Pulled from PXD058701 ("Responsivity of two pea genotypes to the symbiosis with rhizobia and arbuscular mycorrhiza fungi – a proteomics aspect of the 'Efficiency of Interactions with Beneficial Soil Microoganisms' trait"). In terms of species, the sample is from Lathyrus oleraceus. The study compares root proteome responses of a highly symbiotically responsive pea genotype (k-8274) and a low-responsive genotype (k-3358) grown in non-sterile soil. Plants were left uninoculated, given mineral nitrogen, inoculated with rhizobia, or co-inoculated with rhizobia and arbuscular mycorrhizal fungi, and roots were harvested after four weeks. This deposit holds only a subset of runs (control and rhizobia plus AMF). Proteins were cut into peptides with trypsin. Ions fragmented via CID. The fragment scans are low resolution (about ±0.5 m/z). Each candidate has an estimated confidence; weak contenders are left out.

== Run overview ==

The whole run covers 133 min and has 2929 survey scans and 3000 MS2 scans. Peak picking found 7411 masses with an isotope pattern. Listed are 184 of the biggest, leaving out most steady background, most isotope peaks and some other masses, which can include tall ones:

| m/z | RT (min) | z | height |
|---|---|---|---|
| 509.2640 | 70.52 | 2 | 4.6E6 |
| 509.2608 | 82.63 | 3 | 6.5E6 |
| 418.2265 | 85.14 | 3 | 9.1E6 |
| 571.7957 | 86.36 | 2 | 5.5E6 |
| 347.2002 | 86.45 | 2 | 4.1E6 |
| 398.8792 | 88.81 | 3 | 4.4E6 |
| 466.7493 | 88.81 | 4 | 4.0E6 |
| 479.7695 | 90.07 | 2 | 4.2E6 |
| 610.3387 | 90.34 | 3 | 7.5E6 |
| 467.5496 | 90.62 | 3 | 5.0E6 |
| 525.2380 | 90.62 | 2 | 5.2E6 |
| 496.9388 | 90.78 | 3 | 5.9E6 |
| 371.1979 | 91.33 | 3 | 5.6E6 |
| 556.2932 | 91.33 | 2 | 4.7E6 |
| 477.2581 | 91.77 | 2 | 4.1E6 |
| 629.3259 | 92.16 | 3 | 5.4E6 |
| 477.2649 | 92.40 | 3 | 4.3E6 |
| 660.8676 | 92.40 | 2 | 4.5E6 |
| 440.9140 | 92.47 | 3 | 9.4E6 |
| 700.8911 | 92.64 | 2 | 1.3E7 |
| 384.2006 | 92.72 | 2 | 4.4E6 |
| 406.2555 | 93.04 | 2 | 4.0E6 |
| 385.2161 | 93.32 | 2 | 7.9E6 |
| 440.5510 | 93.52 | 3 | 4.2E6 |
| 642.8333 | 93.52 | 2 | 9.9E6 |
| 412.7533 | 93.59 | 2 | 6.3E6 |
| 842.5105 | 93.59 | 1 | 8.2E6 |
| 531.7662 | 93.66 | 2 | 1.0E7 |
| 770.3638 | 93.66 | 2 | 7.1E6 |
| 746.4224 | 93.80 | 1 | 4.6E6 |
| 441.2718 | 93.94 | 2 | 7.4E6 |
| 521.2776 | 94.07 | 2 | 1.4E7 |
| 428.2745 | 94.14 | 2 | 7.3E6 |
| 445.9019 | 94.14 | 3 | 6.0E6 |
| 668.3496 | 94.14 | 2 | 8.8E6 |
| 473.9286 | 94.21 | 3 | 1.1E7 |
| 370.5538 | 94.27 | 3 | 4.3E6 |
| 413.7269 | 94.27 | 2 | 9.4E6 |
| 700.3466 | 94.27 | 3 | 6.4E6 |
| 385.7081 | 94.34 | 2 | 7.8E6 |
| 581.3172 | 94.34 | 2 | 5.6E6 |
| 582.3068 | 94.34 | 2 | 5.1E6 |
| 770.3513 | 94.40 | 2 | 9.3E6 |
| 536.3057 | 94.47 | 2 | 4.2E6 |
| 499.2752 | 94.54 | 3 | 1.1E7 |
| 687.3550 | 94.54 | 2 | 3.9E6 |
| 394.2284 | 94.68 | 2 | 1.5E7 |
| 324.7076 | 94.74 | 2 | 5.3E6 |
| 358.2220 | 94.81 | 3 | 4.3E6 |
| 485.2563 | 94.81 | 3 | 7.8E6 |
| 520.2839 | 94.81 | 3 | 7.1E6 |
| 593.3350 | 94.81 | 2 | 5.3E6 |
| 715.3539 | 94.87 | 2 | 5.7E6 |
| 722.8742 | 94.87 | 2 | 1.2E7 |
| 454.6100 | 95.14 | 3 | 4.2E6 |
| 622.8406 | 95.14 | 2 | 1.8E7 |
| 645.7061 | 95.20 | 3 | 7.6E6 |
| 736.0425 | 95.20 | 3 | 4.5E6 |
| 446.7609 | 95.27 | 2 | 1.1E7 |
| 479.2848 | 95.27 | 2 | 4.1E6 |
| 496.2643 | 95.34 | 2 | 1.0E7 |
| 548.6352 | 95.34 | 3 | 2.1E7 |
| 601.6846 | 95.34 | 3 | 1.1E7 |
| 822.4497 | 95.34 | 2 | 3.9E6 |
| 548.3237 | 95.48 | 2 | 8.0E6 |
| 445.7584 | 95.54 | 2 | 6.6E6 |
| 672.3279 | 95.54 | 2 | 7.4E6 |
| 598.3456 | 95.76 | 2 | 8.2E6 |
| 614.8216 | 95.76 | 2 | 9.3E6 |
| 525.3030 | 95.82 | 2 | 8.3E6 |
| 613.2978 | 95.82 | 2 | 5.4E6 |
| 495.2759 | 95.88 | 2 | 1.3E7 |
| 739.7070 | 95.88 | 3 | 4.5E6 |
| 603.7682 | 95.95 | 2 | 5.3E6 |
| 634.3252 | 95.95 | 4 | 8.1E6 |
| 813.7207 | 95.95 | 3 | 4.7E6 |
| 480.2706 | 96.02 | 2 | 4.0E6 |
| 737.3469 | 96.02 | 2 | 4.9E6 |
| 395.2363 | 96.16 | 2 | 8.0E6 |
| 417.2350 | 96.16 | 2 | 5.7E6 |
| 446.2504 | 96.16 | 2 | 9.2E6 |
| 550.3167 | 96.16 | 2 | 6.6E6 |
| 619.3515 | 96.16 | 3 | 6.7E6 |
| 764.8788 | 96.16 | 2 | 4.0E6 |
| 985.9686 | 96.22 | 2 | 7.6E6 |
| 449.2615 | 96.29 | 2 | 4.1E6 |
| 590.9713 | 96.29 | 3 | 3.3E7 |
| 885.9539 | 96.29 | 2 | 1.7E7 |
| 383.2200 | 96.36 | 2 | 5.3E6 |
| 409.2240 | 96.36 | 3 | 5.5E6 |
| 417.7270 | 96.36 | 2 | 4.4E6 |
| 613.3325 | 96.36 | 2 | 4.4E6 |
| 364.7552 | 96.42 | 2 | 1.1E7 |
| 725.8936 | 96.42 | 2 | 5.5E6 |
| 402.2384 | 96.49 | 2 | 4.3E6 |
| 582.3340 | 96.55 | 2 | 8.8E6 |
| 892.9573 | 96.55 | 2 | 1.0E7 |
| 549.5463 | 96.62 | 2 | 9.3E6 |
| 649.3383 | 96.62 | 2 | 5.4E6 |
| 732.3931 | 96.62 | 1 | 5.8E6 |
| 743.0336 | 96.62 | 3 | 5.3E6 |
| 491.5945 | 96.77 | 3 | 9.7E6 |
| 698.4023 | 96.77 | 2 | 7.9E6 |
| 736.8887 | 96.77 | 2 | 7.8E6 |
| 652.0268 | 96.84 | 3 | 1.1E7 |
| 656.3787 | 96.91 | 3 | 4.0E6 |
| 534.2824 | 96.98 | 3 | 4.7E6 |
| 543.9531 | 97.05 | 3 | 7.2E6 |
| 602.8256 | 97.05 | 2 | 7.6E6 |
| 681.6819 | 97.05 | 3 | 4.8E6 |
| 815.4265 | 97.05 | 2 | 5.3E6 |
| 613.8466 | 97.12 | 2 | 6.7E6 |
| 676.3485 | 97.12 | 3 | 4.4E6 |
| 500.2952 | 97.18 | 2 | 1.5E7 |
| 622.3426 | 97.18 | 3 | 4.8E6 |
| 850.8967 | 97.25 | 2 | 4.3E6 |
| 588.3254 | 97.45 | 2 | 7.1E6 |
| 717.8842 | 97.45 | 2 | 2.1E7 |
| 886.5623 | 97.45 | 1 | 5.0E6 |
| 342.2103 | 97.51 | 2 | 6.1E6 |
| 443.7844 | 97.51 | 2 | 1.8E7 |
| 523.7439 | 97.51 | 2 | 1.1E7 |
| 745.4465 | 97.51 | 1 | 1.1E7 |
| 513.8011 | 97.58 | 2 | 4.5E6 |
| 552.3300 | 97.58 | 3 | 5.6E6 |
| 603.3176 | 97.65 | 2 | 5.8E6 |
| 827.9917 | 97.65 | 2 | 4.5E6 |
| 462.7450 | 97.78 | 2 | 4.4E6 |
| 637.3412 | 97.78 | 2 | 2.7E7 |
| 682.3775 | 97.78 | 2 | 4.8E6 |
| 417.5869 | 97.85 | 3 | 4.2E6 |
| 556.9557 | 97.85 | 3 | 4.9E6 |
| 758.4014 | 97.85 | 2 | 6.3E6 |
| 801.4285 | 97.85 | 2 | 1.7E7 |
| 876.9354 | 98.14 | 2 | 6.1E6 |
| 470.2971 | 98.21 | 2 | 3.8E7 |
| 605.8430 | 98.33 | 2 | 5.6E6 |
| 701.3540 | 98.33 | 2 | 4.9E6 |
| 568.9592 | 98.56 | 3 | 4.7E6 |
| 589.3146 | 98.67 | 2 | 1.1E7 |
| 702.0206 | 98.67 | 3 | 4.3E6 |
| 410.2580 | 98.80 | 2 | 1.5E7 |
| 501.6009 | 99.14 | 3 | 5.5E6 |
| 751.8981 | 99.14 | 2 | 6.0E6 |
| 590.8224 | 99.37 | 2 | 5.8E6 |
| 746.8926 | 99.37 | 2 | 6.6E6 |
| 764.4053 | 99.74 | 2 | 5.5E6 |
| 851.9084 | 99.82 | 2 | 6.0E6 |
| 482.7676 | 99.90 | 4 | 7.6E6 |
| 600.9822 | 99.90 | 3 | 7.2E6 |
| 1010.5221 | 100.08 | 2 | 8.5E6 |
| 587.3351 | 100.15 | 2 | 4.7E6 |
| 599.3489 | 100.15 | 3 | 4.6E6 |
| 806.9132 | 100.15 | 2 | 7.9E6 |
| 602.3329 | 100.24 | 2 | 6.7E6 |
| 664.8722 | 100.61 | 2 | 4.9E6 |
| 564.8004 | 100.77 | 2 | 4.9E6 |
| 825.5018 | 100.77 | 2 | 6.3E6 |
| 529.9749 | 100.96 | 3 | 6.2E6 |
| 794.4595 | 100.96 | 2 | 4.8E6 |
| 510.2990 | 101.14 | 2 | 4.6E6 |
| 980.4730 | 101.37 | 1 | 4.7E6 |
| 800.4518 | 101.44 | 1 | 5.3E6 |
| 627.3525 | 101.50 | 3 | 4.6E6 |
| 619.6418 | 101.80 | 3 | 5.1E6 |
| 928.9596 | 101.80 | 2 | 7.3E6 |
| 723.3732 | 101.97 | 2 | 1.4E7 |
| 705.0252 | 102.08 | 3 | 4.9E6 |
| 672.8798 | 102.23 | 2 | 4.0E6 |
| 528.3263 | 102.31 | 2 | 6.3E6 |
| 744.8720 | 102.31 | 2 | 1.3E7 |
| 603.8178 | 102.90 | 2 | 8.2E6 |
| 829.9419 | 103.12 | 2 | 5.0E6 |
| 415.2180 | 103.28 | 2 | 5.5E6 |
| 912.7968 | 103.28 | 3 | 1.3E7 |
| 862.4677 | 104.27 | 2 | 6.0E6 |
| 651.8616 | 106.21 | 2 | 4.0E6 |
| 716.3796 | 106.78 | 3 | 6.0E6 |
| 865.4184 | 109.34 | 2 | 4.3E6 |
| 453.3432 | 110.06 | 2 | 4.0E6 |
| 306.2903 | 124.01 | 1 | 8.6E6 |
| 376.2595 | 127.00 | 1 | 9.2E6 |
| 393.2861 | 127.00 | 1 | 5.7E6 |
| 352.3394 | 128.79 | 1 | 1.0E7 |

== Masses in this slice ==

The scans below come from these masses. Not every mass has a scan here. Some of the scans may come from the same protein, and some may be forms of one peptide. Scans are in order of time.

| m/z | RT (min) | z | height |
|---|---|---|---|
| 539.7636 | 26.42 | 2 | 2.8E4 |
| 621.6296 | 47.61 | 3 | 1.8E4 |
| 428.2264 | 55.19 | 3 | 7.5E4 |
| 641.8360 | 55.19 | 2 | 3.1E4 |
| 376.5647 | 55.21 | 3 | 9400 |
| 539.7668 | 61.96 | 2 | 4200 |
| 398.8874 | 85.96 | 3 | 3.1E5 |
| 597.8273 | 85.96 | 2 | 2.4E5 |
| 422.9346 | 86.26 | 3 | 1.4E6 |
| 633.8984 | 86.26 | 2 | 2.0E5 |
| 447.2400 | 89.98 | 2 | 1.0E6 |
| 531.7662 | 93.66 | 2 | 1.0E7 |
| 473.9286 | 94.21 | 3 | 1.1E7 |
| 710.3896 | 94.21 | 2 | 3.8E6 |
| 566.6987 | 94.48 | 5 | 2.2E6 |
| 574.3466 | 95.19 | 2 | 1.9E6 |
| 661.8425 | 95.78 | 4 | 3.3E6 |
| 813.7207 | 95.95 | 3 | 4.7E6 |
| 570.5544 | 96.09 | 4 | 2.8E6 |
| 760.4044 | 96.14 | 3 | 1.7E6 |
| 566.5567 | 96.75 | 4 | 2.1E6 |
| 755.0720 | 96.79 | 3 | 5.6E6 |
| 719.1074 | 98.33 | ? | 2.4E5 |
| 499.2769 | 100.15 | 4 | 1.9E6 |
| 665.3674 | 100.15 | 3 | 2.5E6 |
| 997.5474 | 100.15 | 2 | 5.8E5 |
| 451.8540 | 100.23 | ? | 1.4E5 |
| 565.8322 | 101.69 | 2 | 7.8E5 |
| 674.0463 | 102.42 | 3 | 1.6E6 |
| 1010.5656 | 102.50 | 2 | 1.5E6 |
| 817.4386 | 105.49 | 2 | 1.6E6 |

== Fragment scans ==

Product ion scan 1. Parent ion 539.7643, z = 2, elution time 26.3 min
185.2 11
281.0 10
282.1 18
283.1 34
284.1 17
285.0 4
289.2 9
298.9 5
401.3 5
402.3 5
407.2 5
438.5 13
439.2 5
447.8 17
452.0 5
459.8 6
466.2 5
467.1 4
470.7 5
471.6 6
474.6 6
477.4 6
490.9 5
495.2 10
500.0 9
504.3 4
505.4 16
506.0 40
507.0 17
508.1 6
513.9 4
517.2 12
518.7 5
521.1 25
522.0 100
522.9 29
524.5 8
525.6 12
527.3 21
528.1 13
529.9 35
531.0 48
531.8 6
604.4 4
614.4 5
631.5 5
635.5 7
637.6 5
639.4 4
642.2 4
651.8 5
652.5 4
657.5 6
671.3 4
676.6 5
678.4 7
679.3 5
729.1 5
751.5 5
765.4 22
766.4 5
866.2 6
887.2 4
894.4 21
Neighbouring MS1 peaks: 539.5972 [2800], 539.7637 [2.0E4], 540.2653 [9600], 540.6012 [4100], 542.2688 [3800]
Putative IDs:
1. ALESEM[Oxidation]LNR (confidence 99%)
Protein: Sucrose synthase (Sus1, Q9T0M9)
Assigned peaks: 531.0 (parent-18(2+)), 765.4 (y6), 894.4 (y7), 447.8 (y7(2+)), 185.2 (b2), 289.2 (y2), 678.4 (y5), 402.3 (y3), 766.4 (y6 13C), 401.3 (b4)

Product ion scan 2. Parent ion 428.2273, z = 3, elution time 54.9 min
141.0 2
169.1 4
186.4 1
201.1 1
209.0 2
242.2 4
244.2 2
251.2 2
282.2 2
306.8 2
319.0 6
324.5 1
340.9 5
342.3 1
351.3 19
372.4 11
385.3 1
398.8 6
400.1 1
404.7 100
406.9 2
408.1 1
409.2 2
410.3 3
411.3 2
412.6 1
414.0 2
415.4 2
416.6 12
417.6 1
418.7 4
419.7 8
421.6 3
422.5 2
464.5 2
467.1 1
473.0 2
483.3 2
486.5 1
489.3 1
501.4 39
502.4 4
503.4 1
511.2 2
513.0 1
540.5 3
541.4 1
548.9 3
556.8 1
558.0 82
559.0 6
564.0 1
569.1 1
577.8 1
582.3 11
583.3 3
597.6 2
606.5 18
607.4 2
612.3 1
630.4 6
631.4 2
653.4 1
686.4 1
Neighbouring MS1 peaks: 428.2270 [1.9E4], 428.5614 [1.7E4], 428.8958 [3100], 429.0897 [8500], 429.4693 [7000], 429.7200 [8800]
Putative IDs:
1. APLGQDAEEKPK (confidence 99%)
Protein: NADH-cytochrome b5 reductase (KIW84_041359, A0A9D4XCF2)
Assigned peaks: 404.7 (y11(3+)), 558.0 (y10(2+)), 501.4 (y4 or y9(2+)), 351.3 (y6(2+)), 606.5 (y11(2+)), 372.4 (y3), 582.3 (b6), 630.4 (y5), 169.1 (b2), 583.3 (b6 13C), 251.2 (y4(2+)), 473.0 (y8(2+)), 141.0 (a2), 631.4 (y5 13C)

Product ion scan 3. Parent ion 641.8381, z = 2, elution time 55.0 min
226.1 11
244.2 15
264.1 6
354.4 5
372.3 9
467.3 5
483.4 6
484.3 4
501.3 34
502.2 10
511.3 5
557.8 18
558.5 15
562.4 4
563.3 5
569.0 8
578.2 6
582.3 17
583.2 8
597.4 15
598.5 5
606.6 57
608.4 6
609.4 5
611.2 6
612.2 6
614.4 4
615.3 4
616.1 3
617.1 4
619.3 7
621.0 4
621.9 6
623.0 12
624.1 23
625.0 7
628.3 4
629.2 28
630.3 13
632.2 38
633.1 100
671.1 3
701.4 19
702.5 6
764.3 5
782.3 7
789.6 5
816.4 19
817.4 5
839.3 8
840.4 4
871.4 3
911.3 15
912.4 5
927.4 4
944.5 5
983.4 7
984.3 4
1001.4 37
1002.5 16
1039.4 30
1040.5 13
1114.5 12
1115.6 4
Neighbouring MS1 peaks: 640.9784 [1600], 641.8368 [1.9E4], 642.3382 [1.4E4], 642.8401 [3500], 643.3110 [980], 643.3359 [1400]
The same neutral mass as scan 2, at another charge and at about the same time. Recurring here: that scan's b6, y3, y5, y10(2+) and y11(2+).
Putative IDs:
1. APLGQDAEEKPK (confidence 99%)
Protein: NADH-cytochrome b5 reductase (KIW84_041359, A0A9D4XCF2)
Assigned peaks: 633.1 (parent-18(2+)), 606.6 (y11(2+)), 1001.4 (y9), 501.3 (y4), 1039.4 (b10), 701.4 (y6), 816.4 (y7), 557.8 (y10(2+)), 582.3 (b6), 1002.5 (y9 13C), 911.3 (b9), 244.2 (y2), 597.4 (y11-18(2+)), 1040.5 (b10 13C), 630.3 (y5), 1114.5 (y10), 226.1 (y2-18), 502.2 (y4 13C), 372.3 (y3), 583.2 (b6 13C), 983.4 (y9-18), 782.3 (b8), 702.5 (y6 13C), 264.1 (b3-18), 944.5 (y8), 764.3 (b8-18), 817.4 (y7 13C), 912.4 (b9 13C), 467.3 (b5), 927.4 (y8-17), 984.3 (y9-18 13C), 1115.6 (y10 13C)

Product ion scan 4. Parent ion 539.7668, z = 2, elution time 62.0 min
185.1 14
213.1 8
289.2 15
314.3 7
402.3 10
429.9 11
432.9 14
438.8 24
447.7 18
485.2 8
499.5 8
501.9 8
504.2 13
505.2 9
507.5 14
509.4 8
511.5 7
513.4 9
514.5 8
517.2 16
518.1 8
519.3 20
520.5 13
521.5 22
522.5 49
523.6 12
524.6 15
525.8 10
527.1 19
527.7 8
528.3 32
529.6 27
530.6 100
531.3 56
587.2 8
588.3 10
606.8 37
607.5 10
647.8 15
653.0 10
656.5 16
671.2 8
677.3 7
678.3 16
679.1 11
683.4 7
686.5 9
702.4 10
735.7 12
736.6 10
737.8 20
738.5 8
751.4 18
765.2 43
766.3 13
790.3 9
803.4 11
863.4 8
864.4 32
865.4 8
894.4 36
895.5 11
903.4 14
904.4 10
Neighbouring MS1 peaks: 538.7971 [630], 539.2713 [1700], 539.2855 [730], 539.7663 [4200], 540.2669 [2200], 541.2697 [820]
Same precursor as scan 1, but 36 min later. Recurring here: scan 1's b2, y2, y3, y5, y6, y7 and y7(2+).
Putative IDs:
1. ALESEM[Oxidation]LNR (confidence 90%)
Protein: Sucrose synthase (Sus1, Q9T0M9)
Assigned peaks: 530.6 (parent-18(2+)), 765.2 (y6), 894.4 (y7), 447.7 (y7(2+)), 678.3 (y5), 289.2 (y2), 185.1 (b2), 766.3 (y6 13C), 895.5 (y7 13C), 402.3 (y3), 314.3 (b3), 677.3 (b6)

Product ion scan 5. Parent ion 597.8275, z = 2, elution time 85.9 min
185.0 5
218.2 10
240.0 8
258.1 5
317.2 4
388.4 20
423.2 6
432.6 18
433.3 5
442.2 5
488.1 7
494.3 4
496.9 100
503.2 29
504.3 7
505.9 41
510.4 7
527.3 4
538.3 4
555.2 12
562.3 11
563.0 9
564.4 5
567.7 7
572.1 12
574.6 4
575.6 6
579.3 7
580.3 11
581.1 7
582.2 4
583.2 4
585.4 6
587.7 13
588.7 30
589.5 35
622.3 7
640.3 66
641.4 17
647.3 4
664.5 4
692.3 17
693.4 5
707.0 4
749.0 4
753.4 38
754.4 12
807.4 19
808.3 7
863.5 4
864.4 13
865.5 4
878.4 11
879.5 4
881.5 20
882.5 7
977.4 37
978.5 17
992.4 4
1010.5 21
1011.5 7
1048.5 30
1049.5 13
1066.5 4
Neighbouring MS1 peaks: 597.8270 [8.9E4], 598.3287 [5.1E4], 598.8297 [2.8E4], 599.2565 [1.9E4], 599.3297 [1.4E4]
Putative IDs:
1. ALEQLHDAVAK (confidence 99%)
Protein: Superoxide dismutase (KIW84_052142, A0A9D5AH16)
Assigned peaks: 496.9 (y9-18(2+)), 640.3 (y6), 505.9 (y9(2+)), 753.4 (y7), 977.4 (b9), 1048.5 (b10), 588.7 (parent-18(2+)), 503.2 (y5), 1010.5 (y9), 388.4 (y4), 881.5 (y8), 807.4 (b7), 641.4 (y6 13C), 978.5 (b9 13C), 692.3 (b6), 864.4 (y8-17), 1049.5 (b10 13C), 555.2 (b5), 754.4 (y7 13C), 878.4 (b8), 562.3 (y10(2+)), 218.2 (y2), 1011.5 (y9 13C), 882.5 (y8 13C), 622.3 (y6-18), 504.3 (y5 13C), 808.3 (b7 13C), 693.4 (b6 13C), 442.2 (b4), 185.0 (b2), 992.4 (y9-18), 538.3 (b5-17), 317.2 (y3), 865.5 (y8-17 13C), 527.3 (a5), 879.5 (b8 13C)

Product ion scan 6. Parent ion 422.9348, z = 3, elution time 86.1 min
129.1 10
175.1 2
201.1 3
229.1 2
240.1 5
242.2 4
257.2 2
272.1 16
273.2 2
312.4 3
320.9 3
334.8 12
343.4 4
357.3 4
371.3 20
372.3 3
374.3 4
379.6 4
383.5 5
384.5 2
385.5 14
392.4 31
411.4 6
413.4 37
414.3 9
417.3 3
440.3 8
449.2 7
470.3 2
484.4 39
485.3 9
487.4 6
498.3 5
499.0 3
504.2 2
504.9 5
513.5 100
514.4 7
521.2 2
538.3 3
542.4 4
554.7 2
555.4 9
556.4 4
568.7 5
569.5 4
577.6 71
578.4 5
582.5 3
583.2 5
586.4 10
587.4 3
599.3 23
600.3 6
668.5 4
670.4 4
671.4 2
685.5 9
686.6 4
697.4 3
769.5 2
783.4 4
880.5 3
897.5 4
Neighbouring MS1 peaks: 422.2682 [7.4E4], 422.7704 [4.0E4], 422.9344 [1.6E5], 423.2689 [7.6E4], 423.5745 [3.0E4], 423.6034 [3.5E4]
Putative IDs:
1. IKKQGLDIVPR (confidence 99%)
Protein: Sucrose synthase (Sus1, Q9T0M9)
Assigned peaks: 513.5 (y9(2+)), 577.6 (y10(2+)), 484.4 (y4), 392.4 (b7(2+)), 599.3 (y5), 371.3 (y3), 272.1 (y2), 385.5 (y7(2+) or y10(3+)), 334.8 (b6(2+)), 555.4 (b5), 485.3 (y4 13C), 600.3 (y5 13C), 668.5 (b6), 556.4 (b5 13C), 242.2 (b2), 897.5 (y8), 783.4 (b7), 372.3 (y3 13C), 175.1 (y1), 769.5 (y7)

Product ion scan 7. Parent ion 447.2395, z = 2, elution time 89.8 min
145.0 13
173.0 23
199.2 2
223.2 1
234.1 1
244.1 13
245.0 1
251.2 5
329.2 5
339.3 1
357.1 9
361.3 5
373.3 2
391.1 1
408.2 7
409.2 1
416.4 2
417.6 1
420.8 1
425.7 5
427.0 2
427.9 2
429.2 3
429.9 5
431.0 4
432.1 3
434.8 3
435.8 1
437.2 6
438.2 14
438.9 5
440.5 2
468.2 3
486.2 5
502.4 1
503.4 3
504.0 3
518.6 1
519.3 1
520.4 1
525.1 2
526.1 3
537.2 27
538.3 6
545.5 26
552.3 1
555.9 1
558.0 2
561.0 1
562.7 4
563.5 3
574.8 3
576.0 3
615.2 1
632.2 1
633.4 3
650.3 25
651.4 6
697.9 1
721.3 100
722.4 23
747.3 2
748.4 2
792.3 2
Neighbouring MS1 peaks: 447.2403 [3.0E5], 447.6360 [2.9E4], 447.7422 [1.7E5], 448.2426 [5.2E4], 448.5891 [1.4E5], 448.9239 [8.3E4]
Putative IDs:
1. TAAIEFNK (confidence 99%)
Protein: Caffeoyl-CoA O-methyltransferase (KIW84_011252, A0A9D4YM77)
Assigned peaks: 721.3 (y6), 537.2 (y4), 650.3 (y5), 173.0 (b2), 722.4 (y6 13C), 438.2 (parent-18(2+)), 145.0 (a2), 244.1 (b3), 357.1 (b4), 408.2 (y3), 651.4 (y5 13C), 538.3 (y4 13C), 361.3 (y6(2+)), 329.2 (a4), 486.2 (b5), 468.2 (b5-18), 409.2 (y3 13C)

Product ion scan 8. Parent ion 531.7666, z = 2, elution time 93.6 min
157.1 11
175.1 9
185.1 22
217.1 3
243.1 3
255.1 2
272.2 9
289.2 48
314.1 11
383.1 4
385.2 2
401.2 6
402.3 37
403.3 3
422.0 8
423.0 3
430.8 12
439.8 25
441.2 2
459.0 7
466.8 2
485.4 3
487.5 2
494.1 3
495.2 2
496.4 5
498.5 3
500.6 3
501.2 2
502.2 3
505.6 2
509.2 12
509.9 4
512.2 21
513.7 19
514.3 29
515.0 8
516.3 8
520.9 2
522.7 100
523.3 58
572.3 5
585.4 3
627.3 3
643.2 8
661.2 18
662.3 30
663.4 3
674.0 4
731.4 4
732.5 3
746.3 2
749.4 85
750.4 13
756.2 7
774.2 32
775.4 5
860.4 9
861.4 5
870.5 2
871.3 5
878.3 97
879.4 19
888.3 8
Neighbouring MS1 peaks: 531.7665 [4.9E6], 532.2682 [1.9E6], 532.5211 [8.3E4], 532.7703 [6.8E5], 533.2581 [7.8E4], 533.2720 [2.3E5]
Against scan 1, the neutral mass is about 16.00 Da lighter. Shared peaks include that scan's b2, b4, y2 and y3. Shifted by that mass, divided by the ion's charge: scan 1's y5 to 662.3, y6 to 749.4, y7 to 878.3, y7(2+) to 439.8.
Putative IDs:
1. ALESEMLNR (confidence 99%)
Protein: Sucrose synthase (Sus1, Q9T0M9)
Assigned peaks: 522.7 (parent-18(2+)), 878.3 (y7), 749.4 (y6), 289.2 (y2), 402.3 (y3), 774.2 (b7), 662.3 (y5), 439.8 (y7(2+)), 185.1 (b2), 512.2 (b5-18), 879.4 (y7 13C), 661.2 (b6), 750.4 (y6 13C), 430.8 (y7-18(2+)), 314.1 (b3), 157.1 (a2 or y1-18), 175.1 (y1), 860.4 (y7-18 or a8), 888.3 (b8), 516.3 (y4-17), 643.2 (b6-18), 756.2 (b7-18), 401.2 (b4), 871.3 (b8-17), 775.4 (b7 13C), 383.1 (b4-18), 731.4 (y6-18), 403.3 (y3 13C), 502.2 (a5), 663.4 (y5 13C), 385.2 (y3-17), 746.3 (a7)

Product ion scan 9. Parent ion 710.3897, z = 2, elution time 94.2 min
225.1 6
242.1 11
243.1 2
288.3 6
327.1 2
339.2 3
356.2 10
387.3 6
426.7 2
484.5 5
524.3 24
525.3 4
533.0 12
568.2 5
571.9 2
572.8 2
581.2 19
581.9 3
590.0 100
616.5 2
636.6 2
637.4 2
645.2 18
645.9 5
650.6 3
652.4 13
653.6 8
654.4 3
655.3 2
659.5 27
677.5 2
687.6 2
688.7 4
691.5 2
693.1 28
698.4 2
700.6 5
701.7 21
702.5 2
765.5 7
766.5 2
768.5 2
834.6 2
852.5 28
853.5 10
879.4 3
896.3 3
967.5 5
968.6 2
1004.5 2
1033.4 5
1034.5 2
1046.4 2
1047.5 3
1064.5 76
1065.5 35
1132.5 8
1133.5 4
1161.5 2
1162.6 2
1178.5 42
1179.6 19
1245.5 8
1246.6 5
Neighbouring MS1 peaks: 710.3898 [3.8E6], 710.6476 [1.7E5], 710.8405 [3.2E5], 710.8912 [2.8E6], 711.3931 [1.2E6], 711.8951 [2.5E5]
Putative IDs:
1. IQNPDSLQHVLR (confidence 99%)
Protein: Sucrose synthase (Sus1, Q9T0M9)
Assigned peaks: 590.0 (y10(2+)), 1064.5 (y9), 1178.5 (y10), 1065.5 (y9 13C), 852.5 (y7), 524.3 (y4), 1179.6 (y10 13C), 652.4 (y5), 533.0 (y9(2+)), 242.1 (b2), 853.5 (y7 13C), 356.2 (b3), 1245.5 (b11), 1132.5 (b10), 765.5 (y6), 225.1 (b2-17), 288.3 (y2), 387.3 (y3), 568.2 (b5), 967.5 (y8), 1246.6 (b11 13C), 484.5 (y8(2+)), 1033.4 (b9), 1133.5 (b10 13C), 525.3 (y4 13C), 896.3 (b8), 339.2 (b3-17), 879.4 (b8-17), 1047.5 (y9-17), 768.5 (b7), 968.6 (y8 13C), 1034.5 (b9 13C), 1161.5 (y10-17), 766.5 (y6 13C), 655.3 (b6), 1162.6 (y10-17 13C)

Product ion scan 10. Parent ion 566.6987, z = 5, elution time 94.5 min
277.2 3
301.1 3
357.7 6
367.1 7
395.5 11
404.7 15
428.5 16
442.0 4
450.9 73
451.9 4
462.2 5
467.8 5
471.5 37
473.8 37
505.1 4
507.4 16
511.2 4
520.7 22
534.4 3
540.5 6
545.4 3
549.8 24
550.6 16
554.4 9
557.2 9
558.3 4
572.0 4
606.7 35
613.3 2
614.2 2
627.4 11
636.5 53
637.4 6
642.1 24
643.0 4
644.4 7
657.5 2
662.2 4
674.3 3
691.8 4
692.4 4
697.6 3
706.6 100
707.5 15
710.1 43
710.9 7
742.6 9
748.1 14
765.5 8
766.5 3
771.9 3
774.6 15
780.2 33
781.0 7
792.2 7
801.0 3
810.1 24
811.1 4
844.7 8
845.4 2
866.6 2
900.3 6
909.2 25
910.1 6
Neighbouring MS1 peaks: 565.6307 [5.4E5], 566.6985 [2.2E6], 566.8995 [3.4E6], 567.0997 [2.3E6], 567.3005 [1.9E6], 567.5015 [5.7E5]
Putative IDs:
1. GKGILQHHQVIAEFEEIPEENRQK (confidence 90%)
Protein: Sucrose synthase (Sus1, Q9T0M9)
Assigned peaks: 706.6 (b13(2+)), 450.9 (y7(2+)), 636.5 (y10(2+)), 710.1 (y11(2+)), 471.5 (b13(3+)), 606.7 (b11(2+) or b16(3+)), 780.2 (b14(2+)), 909.2 (b16(2+)), 549.8 (b10(2+)), 810.1 (y13(2+)), 642.1 (b12(2+)), 520.7 (b14(3+)), 507.4 (y8(2+)), 428.5 (b12(3+)), 774.6 (y12(2+)), 545.4 (y4), 674.3 (y5), 866.6 (y14(2+))

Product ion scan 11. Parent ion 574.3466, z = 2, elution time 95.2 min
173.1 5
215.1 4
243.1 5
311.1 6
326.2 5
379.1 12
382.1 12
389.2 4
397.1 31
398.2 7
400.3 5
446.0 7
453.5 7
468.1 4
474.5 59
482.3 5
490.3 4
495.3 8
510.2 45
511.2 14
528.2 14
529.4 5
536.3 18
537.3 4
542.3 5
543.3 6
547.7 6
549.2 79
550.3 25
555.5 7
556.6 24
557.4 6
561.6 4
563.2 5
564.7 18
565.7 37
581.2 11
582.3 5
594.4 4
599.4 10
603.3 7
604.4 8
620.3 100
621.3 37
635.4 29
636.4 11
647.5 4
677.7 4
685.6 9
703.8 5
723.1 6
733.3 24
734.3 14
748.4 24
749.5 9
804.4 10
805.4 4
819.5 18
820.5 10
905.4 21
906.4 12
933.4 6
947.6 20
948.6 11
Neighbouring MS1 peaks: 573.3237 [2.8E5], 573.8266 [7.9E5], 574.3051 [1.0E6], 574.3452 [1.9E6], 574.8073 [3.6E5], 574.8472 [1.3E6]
Putative IDs:
1. SLGAAIVFNKK (confidence 99%)
Protein: Probable aquaporin PIP-type 7a (TRG-31, P25794)
Assigned peaks: 474.5 (y9(2+)), 565.7 (parent-18(2+)), 635.4 (y5), 748.4 (y6), 947.6 (y9), 819.5 (y7), 536.3 (y4), 382.1 (b5-18), 636.4 (y5 13C), 948.6 (y9 13C), 820.5 (y7 13C), 749.5 (y6 13C), 495.3 (b6-18), 311.1 (b4-18), 400.3 (b5), 173.1 (a2), 537.3 (y4 13C), 594.4 (b7-18), 389.2 (y3)

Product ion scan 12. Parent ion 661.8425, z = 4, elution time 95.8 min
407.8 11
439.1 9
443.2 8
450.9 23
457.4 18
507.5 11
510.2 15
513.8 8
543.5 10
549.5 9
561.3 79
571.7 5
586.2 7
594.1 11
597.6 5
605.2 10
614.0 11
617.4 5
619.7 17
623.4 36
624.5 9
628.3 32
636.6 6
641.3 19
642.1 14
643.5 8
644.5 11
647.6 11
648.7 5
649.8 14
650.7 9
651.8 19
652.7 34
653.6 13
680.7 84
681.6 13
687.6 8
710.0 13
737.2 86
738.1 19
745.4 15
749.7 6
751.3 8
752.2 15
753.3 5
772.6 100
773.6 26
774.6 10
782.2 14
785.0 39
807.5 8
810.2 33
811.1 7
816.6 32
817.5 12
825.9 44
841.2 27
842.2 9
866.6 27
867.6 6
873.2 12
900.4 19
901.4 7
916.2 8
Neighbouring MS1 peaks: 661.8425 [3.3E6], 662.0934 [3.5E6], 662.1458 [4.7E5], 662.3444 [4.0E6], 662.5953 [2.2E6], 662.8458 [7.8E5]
Relative to scan 10, the neutral mass is about 185.12 Da lighter. Shared peaks include that scan's y10(2+), y11(2+), y13(2+) and y14(2+). Moved by the same mass, divided by the ion's charge: that scan's b10(2+) to 457.4 (b8(2+) here), b13(2+) to 614.0 (b11(2+) here), b14(2+) to 687.6 (b12(2+) here), b16(2+) to 816.6 (b14(2+) here).
Putative IDs:
1. GILQHHQVIAEFEEIPEENRQK (confidence 99%)
Protein: Sucrose synthase (Sus1, Q9T0M9)
Assigned peaks: 825.9 (y20(3+)), 810.2 (y13(2+)), 816.6 (b14(2+)), 866.6 (y14(2+)), 900.4 (y7), 457.4 (b8(2+)), 752.2 (b13(2+)), 710.0 (y11(2+)), 873.2 (b15(2+)), 614.0 (b11(2+)), 407.8 (b7(2+)), 549.5 (b10(2+) or b5), 916.2 (y15(2+)), 513.8 (b9(2+)), 687.6 (b12(2+)), 807.5 (b14-18(2+)), 901.4 (y7 13C), 636.6 (y10(2+))

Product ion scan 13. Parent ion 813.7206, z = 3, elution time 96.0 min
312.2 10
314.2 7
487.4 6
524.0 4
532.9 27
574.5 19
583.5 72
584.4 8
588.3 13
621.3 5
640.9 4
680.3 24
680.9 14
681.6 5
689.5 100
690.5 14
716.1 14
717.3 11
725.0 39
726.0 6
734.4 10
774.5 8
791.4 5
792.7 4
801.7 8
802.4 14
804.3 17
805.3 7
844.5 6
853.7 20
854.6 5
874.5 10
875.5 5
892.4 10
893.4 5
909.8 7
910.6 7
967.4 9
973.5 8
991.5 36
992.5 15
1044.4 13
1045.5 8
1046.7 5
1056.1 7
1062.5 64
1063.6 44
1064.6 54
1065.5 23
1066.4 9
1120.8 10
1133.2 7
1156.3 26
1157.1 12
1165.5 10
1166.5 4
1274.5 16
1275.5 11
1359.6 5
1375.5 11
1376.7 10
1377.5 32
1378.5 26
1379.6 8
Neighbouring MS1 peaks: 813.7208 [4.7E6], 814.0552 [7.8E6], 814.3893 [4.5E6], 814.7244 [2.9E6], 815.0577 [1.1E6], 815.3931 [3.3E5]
Putative IDs:
1. KAEEYLGTVAPDTPYSEFEHR (confidence 99%)
Protein: Sucrose synthase (Sus1, Q9T0M9)
Assigned peaks: 689.5 (y11(2+)), 583.5 (y9(2+)), 1062.5 (b10), 1064.6 (b19(2+) or y8), 1063.6 (b10 13C), 725.0 (y12(2+)), 991.5 (y17(2+) or b9), 1377.5 (y11), 532.9 (y8(2+)), 1156.3 (y20(2+)), 1378.5 (y11 13C), 680.3 (y11-18(2+) or b13-17(2+)), 804.3 (y6), 1274.5 (b12), 1044.4 (b10-18), 588.3 (y4), 1275.5 (b12 13C), 1375.5 (b13), 734.4 (b6), 1165.5 (y9), 874.5 (b8-18), 892.4 (b8), 1120.8 (y19(2+)), 1376.7 (b13 13C), 312.2 (y2), 967.4 (y7), 973.5 (b9-18), 1045.5 (b10-18 13C), 774.5 (y13(2+)), 805.3 (y6 13C), 1133.2 (b20(2+)), 909.8 (y16(2+)), 844.5 (y15-18(2+)), 791.4 (b7), 893.4 (b8 13C), 1359.6 (y11-18), 875.5 (b8-18 13C), 621.3 (b5), 640.9 (y10(2+)), 1166.5 (y9 13C)

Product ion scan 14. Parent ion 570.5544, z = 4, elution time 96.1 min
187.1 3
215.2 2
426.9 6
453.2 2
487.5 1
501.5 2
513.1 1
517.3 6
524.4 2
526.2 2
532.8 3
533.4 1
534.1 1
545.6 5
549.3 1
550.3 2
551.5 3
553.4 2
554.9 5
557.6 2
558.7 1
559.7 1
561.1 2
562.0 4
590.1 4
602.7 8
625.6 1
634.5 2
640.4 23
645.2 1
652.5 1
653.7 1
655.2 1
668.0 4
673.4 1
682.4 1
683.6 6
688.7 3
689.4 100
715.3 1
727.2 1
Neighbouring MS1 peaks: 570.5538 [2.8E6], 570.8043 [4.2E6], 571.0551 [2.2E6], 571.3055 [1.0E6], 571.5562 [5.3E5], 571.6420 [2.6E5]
Putative IDs:
1. TLM[Oxidation]LNDRIQNPDSLQHVLR (confidence 99%)
Protein: Sucrose synthase (Sus1, Q9T0M9)
Assigned peaks: 689.4 (y17(3+)), 640.4 (y16(3+)), 426.9 (y7(2+)), 590.1 (y10(2+)), 187.1 (a2), 551.5 (b9(2+)), 532.8 (y9(2+))

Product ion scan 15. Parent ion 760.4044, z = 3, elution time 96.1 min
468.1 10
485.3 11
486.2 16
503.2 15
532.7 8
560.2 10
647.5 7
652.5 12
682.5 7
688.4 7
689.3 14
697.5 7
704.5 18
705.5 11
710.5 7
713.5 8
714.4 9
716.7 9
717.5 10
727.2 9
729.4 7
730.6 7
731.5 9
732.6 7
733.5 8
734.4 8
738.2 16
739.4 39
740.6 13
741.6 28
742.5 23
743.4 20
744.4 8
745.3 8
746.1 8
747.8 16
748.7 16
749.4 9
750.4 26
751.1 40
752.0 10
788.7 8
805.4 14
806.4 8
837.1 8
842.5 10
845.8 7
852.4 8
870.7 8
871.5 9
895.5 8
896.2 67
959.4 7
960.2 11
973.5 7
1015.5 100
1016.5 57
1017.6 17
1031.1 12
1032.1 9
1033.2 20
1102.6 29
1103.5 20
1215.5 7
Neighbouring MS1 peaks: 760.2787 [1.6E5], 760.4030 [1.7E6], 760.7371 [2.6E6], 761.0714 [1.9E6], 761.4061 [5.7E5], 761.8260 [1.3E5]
Against scan 9, this peptide measures about 859.43 Da heavier. Shared peaks include that scan's y5, y7 and y9(2+). Moved by the same mass: scan 9's b3 to 1215.5 (b10 here).
Putative IDs:
1. TLM[Oxidation]LNDRIQNPDSLQHVLR (confidence 90%)
Protein: Sucrose synthase (Sus1, Q9T0M9)
Assigned peaks: 1033.2 (y17(2+)), 704.5 (b6), 689.3 (y17(3+)), 652.5 (y5), 842.5 (b7-18), 714.4 (b12(2+)), 788.7 (y13(2+)), 852.4 (y7), 532.7 (y9(2+)), 837.1 (y14-18(2+)), 710.5 (y12(2+)), 973.5 (b8), 1215.5 (b10), 959.4 (y16(2+))

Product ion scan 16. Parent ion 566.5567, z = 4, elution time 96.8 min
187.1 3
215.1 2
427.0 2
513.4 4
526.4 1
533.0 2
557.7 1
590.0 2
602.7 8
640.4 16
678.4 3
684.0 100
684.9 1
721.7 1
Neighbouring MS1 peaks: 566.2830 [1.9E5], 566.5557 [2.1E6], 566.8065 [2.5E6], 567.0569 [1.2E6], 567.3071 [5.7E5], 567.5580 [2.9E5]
Putative IDs:
1. TLMLNDRIQNPDSLQHVLR (confidence 90%)
Protein: Sucrose synthase (Sus1, Q9T0M9)
Assigned peaks: 684.0 (y17(3+)), 602.7 (y15(3+)), 187.1 (a2), 215.1 (b2), 427.0 (y7(2+))

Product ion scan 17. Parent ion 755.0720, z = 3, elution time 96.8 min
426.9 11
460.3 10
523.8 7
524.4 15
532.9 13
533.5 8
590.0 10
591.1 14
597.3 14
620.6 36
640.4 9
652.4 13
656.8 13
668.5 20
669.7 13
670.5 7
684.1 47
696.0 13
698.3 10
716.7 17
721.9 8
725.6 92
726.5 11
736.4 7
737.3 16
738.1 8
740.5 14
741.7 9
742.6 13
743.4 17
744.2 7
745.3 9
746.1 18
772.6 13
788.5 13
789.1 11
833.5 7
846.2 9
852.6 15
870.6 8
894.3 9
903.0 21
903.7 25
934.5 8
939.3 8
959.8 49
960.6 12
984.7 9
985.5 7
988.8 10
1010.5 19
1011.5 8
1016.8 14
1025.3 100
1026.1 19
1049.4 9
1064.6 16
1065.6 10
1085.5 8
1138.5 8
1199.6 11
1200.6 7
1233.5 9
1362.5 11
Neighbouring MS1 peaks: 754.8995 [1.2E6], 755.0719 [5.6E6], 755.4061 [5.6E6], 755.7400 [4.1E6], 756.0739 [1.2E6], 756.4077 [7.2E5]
Relative to scan 14, this peptide measures about 15.99 Da lighter. Recurring here: that scan's y7(2+), y9(2+) and y10(2+). Moved by the same mass, divided by the ion's charge: that scan's y17(3+) to 684.1.
Putative IDs:
1. TLMLNDRIQNPDSLQHVLR (confidence 99%)
Protein: Sucrose synthase (Sus1, Q9T0M9)
Assigned peaks: 1025.3 (y17(2+)), 959.8 (y16(2+)), 684.1 (y17(3+)), 620.6 (b16-18(3+)), 903.0 (y15(2+)), 1064.6 (y9), 852.6 (y7), 524.4 (y4), 652.4 (y5), 788.5 (y13(2+)), 532.9 (y9(2+)), 426.9 (y7(2+)), 1199.6 (b10), 988.8 (b17(2+)), 1065.6 (y9 13C), 590.0 (y10(2+)), 846.2 (y14(2+)), 1085.5 (b9), 870.6 (b15(2+)), 1200.6 (b10 13C), 523.8 (y9-18(2+))

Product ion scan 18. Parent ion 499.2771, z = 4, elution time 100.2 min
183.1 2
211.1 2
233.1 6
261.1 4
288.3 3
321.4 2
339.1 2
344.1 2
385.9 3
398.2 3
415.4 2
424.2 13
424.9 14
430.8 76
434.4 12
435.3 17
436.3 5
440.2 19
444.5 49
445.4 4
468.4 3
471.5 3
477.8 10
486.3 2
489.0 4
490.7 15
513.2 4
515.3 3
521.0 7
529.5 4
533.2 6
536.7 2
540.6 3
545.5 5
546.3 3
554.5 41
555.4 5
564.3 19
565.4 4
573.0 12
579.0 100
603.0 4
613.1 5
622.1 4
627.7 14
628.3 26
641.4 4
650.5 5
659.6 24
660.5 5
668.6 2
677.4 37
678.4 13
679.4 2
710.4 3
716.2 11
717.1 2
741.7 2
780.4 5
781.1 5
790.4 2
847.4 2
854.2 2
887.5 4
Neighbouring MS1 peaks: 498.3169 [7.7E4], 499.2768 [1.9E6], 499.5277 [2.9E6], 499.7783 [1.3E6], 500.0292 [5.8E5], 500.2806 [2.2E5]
Putative IDs:
1. LFHDKESLHPLLEFLR (confidence 99%)
Protein: Sucrose synthase (Sus1, Q9T0M9)
Assigned peaks: 579.0 (y14(3+)), 444.5 (y7(2+)), 554.5 (b9(2+)), 677.4 (y5), 659.6 (b11(2+)), 440.2 (b11(3+)), 564.3 (y4), 435.3 (y3), 627.7 (y15(3+)), 678.4 (y5 13C), 573.0 (y14-18(3+) or y14-17(3+)), 716.2 (b12(2+)), 436.3 (y3 13C), 613.1 (y10(2+)), 780.4 (b13(2+)), 565.4 (y4 13C), 261.1 (b2), 887.5 (y7), 641.4 (b5), 288.3 (y2), 398.2 (b3)

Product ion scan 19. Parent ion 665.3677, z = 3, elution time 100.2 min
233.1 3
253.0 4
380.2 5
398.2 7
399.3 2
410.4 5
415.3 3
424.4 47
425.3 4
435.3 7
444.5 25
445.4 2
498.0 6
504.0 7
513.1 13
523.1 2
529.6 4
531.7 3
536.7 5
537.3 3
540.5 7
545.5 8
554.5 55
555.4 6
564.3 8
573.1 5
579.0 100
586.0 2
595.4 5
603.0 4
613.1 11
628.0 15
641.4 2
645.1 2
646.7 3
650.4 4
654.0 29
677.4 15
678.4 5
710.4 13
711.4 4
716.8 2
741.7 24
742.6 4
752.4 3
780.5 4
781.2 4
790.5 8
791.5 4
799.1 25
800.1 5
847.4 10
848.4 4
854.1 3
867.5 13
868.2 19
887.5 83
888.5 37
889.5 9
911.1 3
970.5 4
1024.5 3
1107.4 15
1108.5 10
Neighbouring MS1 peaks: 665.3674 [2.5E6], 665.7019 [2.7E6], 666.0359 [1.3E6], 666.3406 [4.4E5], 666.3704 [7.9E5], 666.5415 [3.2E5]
Same neutral mass as scan 18, in a different charge state and at about the same time. Shared peaks include scan 18's y3, y4, y5, y7, y7(2+), y10(2+), y14(3+) and y15(3+).
Putative IDs:
1. LFHDKESLHPLLEFLR (confidence 99%)
Protein: Sucrose synthase (Sus1, Q9T0M9)
Assigned peaks: 579.0 (y14(3+)), 887.5 (y7), 554.5 (b9(2+)), 888.5 (y7 13C), 799.1 (y13(2+)), 444.5 (y7(2+)), 741.7 (y12(2+)), 628.0 (y15(3+)), 1107.4 (b9), 677.4 (y5), 867.5 (y14(2+)), 513.1 (y8(2+) or b4), 613.1 (y10(2+)), 1108.5 (b9 13C), 545.5 (b9-18(2+)), 790.5 (y6), 564.3 (y4), 435.3 (y3), 398.2 (b3), 678.4 (y5 13C), 970.5 (b8), 791.5 (y6 13C), 780.5 (b13(2+)), 752.4 (b6-18), 233.1 (a2), 854.1 (b14(2+)), 1024.5 (y8), 641.4 (b5), 399.3 (b3 13C)

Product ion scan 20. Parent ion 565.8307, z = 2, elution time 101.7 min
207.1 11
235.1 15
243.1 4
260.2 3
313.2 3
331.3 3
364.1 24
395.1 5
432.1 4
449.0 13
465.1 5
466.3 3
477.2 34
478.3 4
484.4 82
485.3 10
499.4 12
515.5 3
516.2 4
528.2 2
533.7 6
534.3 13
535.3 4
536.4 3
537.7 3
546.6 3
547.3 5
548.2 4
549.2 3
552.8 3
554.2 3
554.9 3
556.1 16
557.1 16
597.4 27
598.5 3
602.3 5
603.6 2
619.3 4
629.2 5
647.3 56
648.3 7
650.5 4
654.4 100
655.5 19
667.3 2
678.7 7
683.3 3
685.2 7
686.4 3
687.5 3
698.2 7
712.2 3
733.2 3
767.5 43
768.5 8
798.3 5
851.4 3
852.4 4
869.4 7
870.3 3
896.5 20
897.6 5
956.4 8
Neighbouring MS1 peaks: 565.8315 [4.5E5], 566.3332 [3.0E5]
Putative IDs:
1. AYEIGLPVIR (confidence 99%)
Protein: Caffeoyl-CoA O-methyltransferase (KIW84_011252, A0A9D4YM77)
Assigned peaks: 654.4 (y6), 484.4 (y4), 647.3 (b6), 767.5 (y7), 477.2 (b4), 597.4 (y5), 364.1 (b3), 896.5 (y8), 655.5 (y6 13C), 557.1 (parent-18(2+)), 235.1 (b2), 534.3 (b5), 449.0 (y8(2+)), 207.1 (a2), 485.3 (y4 13C), 768.5 (y7 13C), 648.3 (b6 13C), 629.2 (b6-18), 897.6 (y8 13C), 478.3 (b4 13C), 516.2 (b5-18), 619.3 (a6), 535.3 (b5 13C), 598.5 (y5 13C)

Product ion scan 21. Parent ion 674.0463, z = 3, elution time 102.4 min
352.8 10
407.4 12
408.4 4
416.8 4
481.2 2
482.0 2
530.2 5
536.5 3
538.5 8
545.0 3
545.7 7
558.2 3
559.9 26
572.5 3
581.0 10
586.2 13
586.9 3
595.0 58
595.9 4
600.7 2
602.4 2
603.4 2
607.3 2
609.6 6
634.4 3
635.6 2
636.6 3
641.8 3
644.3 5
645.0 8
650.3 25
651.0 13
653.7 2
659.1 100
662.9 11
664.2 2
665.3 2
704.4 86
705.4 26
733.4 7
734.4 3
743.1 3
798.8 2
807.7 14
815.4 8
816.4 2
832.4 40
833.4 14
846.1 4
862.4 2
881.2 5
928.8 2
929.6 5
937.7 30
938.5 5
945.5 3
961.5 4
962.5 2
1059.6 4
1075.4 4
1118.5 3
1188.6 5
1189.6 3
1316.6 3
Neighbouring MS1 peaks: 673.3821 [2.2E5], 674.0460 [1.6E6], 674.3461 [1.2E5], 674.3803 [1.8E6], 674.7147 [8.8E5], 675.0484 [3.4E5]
Putative IDs:
1. VNVHALVVENLQPAEFLK (confidence 99%)
Protein: Sucrose synthase (Sus1, Q9T0M9)
Assigned peaks: 659.1 (b12(2+)), 704.4 (y6), 595.0 (b11(2+) or y10(2+)), 832.4 (y7), 937.7 (b17(2+)), 650.3 (b12-17(2+) or b12-18(2+)), 833.4 (y7 13C), 807.7 (b15(2+)), 352.8 (y6(2+)), 538.5 (b10(2+)), 815.4 (y7-17 or b8-17), 733.4 (b7), 644.3 (y11(2+)), 961.5 (b9), 1059.6 (y9), 1316.6 (b12), 634.4 (b6), 743.1 (b14(2+)), 945.5 (y8), 734.4 (b7 13C), 607.3 (y5), 962.5 (b9 13C), 481.2 (b9(2+))

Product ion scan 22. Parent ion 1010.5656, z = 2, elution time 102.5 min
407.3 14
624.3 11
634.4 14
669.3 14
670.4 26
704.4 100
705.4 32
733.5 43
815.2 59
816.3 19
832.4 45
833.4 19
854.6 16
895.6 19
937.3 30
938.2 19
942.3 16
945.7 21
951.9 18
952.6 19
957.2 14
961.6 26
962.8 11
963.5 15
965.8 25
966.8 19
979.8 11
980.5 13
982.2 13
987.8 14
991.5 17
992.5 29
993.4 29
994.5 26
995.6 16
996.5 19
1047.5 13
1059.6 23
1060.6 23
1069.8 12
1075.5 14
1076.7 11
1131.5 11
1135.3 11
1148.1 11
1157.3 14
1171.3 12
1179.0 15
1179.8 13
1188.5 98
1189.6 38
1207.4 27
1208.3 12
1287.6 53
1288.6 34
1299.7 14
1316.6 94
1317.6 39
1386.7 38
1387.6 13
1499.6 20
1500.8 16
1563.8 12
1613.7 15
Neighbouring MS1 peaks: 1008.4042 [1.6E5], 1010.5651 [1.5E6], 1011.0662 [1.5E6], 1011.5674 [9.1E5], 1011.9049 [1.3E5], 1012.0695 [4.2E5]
Same neutral mass as scan 21, at another charge and at about the same time. The peaks in common include scan 21's b6, b7, b12, y6 and y9.
Putative IDs:
1. VNVHALVVENLQPAEFLK (confidence 99%)
Protein: Sucrose synthase (Sus1, Q9T0M9)
Assigned peaks: 704.4 (y6), 1188.5 (y10), 1316.6 (b12), 1287.6 (y11), 832.4 (y7 or b8), 733.5 (b7), 1317.6 (b12 13C), 1386.7 (y12), 1189.6 (y10 13C), 1288.6 (y11 13C), 705.4 (y6 13C), 1059.6 (y9), 854.6 (y15(2+)), 1613.7 (b15), 634.4 (b6), 1299.7 (b12-17), 1075.5 (b10), 407.3 (y3), 1047.5 (a10), 1387.6 (y12 13C), 1076.7 (b10 13C)

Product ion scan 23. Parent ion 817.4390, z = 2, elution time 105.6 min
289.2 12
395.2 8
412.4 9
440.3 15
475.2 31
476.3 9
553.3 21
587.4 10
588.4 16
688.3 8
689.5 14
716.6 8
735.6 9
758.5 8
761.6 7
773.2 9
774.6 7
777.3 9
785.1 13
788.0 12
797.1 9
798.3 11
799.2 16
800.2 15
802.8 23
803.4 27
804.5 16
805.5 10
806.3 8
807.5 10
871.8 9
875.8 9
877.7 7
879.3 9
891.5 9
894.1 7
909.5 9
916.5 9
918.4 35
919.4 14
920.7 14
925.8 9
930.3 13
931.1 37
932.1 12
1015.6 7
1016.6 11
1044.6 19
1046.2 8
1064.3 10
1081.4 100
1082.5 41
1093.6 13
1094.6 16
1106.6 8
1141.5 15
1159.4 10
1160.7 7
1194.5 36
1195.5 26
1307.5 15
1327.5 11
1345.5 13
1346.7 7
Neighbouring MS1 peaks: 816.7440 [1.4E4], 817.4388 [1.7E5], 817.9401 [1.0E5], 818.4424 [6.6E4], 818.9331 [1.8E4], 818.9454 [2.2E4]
Putative IDs:
1. VGGLLIYDNTLWGGR (confidence 99%)
Protein: Caffeoyl-CoA O-methyltransferase (KIW84_011252, A0A9D4YM77)
Assigned peaks: 1081.4 (y9), 1082.5 (y9 13C), 1194.5 (y10), 918.4 (y8), 475.2 (y4), 803.4 (y7), 1195.5 (y10 13C), 553.3 (b6), 804.5 (y7 13C), 588.4 (y5), 440.3 (b5), 1141.5 (b11-18), 1307.5 (y11), 689.5 (y6), 919.4 (y8 13C), 1345.5 (b12), 289.2 (y3), 1064.3 (y9-17), 412.4 (a5), 476.3 (y4 13C), 1346.7 (b12 13C)

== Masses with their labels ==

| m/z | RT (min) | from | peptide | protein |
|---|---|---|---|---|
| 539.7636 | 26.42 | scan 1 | ALESEM[Oxidation]LNR | Sus1 |
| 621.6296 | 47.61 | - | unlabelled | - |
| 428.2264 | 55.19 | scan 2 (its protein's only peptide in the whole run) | APLGQDAEEKPK | NADH-cytochrome b5 reductase (A0A9D4XCF2) (rests on one peptide) |
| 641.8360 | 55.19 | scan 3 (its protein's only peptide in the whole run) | APLGQDAEEKPK | NADH-cytochrome b5 reductase (A0A9D4XCF2) (rests on one peptide) |
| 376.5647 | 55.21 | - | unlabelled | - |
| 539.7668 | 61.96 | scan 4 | ALESEM[Oxidation]LNR | Sus1 |
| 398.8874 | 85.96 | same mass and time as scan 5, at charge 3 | ALEQLHDAVAK | Superoxide dismutase (A0A9D5AH16) |
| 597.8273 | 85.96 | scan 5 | ALEQLHDAVAK | Superoxide dismutase (A0A9D5AH16) |
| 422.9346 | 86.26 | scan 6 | IKKQGLDIVPR | Sus1 |
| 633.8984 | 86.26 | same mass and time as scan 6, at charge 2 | IKKQGLDIVPR | Sus1 |
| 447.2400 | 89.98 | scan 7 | TAAIEFNK | Caffeoyl-CoA O-methyltransferase (A0A9D4YM77) |
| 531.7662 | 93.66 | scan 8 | ALESEMLNR | Sus1 |
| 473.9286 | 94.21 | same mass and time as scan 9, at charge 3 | IQNPDSLQHVLR | Sus1 |
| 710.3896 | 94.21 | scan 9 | IQNPDSLQHVLR | Sus1 |
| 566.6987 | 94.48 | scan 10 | GKGILQHHQVIAEFEEIPEENRQK | Sus1 |
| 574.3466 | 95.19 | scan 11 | SLGAAIVFNKK | TRG-31 |
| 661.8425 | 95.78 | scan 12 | GILQHHQVIAEFEEIPEENRQK | Sus1 |
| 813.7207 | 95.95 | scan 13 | KAEEYLGTVAPDTPYSEFEHR | Sus1 |
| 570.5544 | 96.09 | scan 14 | TLM[Oxidation]LNDRIQNPDSLQHVLR | Sus1 |
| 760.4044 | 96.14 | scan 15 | TLM[Oxidation]LNDRIQNPDSLQHVLR | Sus1 |
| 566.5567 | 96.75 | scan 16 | TLMLNDRIQNPDSLQHVLR | Sus1 |
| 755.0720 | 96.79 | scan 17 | TLMLNDRIQNPDSLQHVLR | Sus1 |
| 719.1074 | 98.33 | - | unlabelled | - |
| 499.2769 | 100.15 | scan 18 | LFHDKESLHPLLEFLR | Sus1 |
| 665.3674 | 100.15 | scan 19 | LFHDKESLHPLLEFLR | Sus1 |
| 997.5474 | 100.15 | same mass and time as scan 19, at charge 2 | LFHDKESLHPLLEFLR | Sus1 |
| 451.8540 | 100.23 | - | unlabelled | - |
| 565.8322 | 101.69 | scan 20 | AYEIGLPVIR | Caffeoyl-CoA O-methyltransferase (A0A9D4YM77) |
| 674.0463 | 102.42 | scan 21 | VNVHALVVENLQPAEFLK | Sus1 |
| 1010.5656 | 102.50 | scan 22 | VNVHALVVENLQPAEFLK | Sus1 |
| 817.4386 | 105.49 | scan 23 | VGGLLIYDNTLWGGR | Caffeoyl-CoA O-methyltransferase (A0A9D4YM77) |

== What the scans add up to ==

- Scans 1, 4, 6, 8, 9, 10, 12, 13, 14, 15, 16, 17, 18, 19, 21 and 22: 9 peptides of Sucrose synthase (Sus1, Q9T0M9). These scans cover residues 38-61, 100-117, 168-183, 191-230 and 312-331 of its 806 residues.
- Scans 7, 20 and 23: 3 peptides of Caffeoyl-CoA O-methyltransferase (KIW84_011252, A0A9D4YM77). These scans cover residues 108-117, 174-188 and 205-212 of its 238 residues.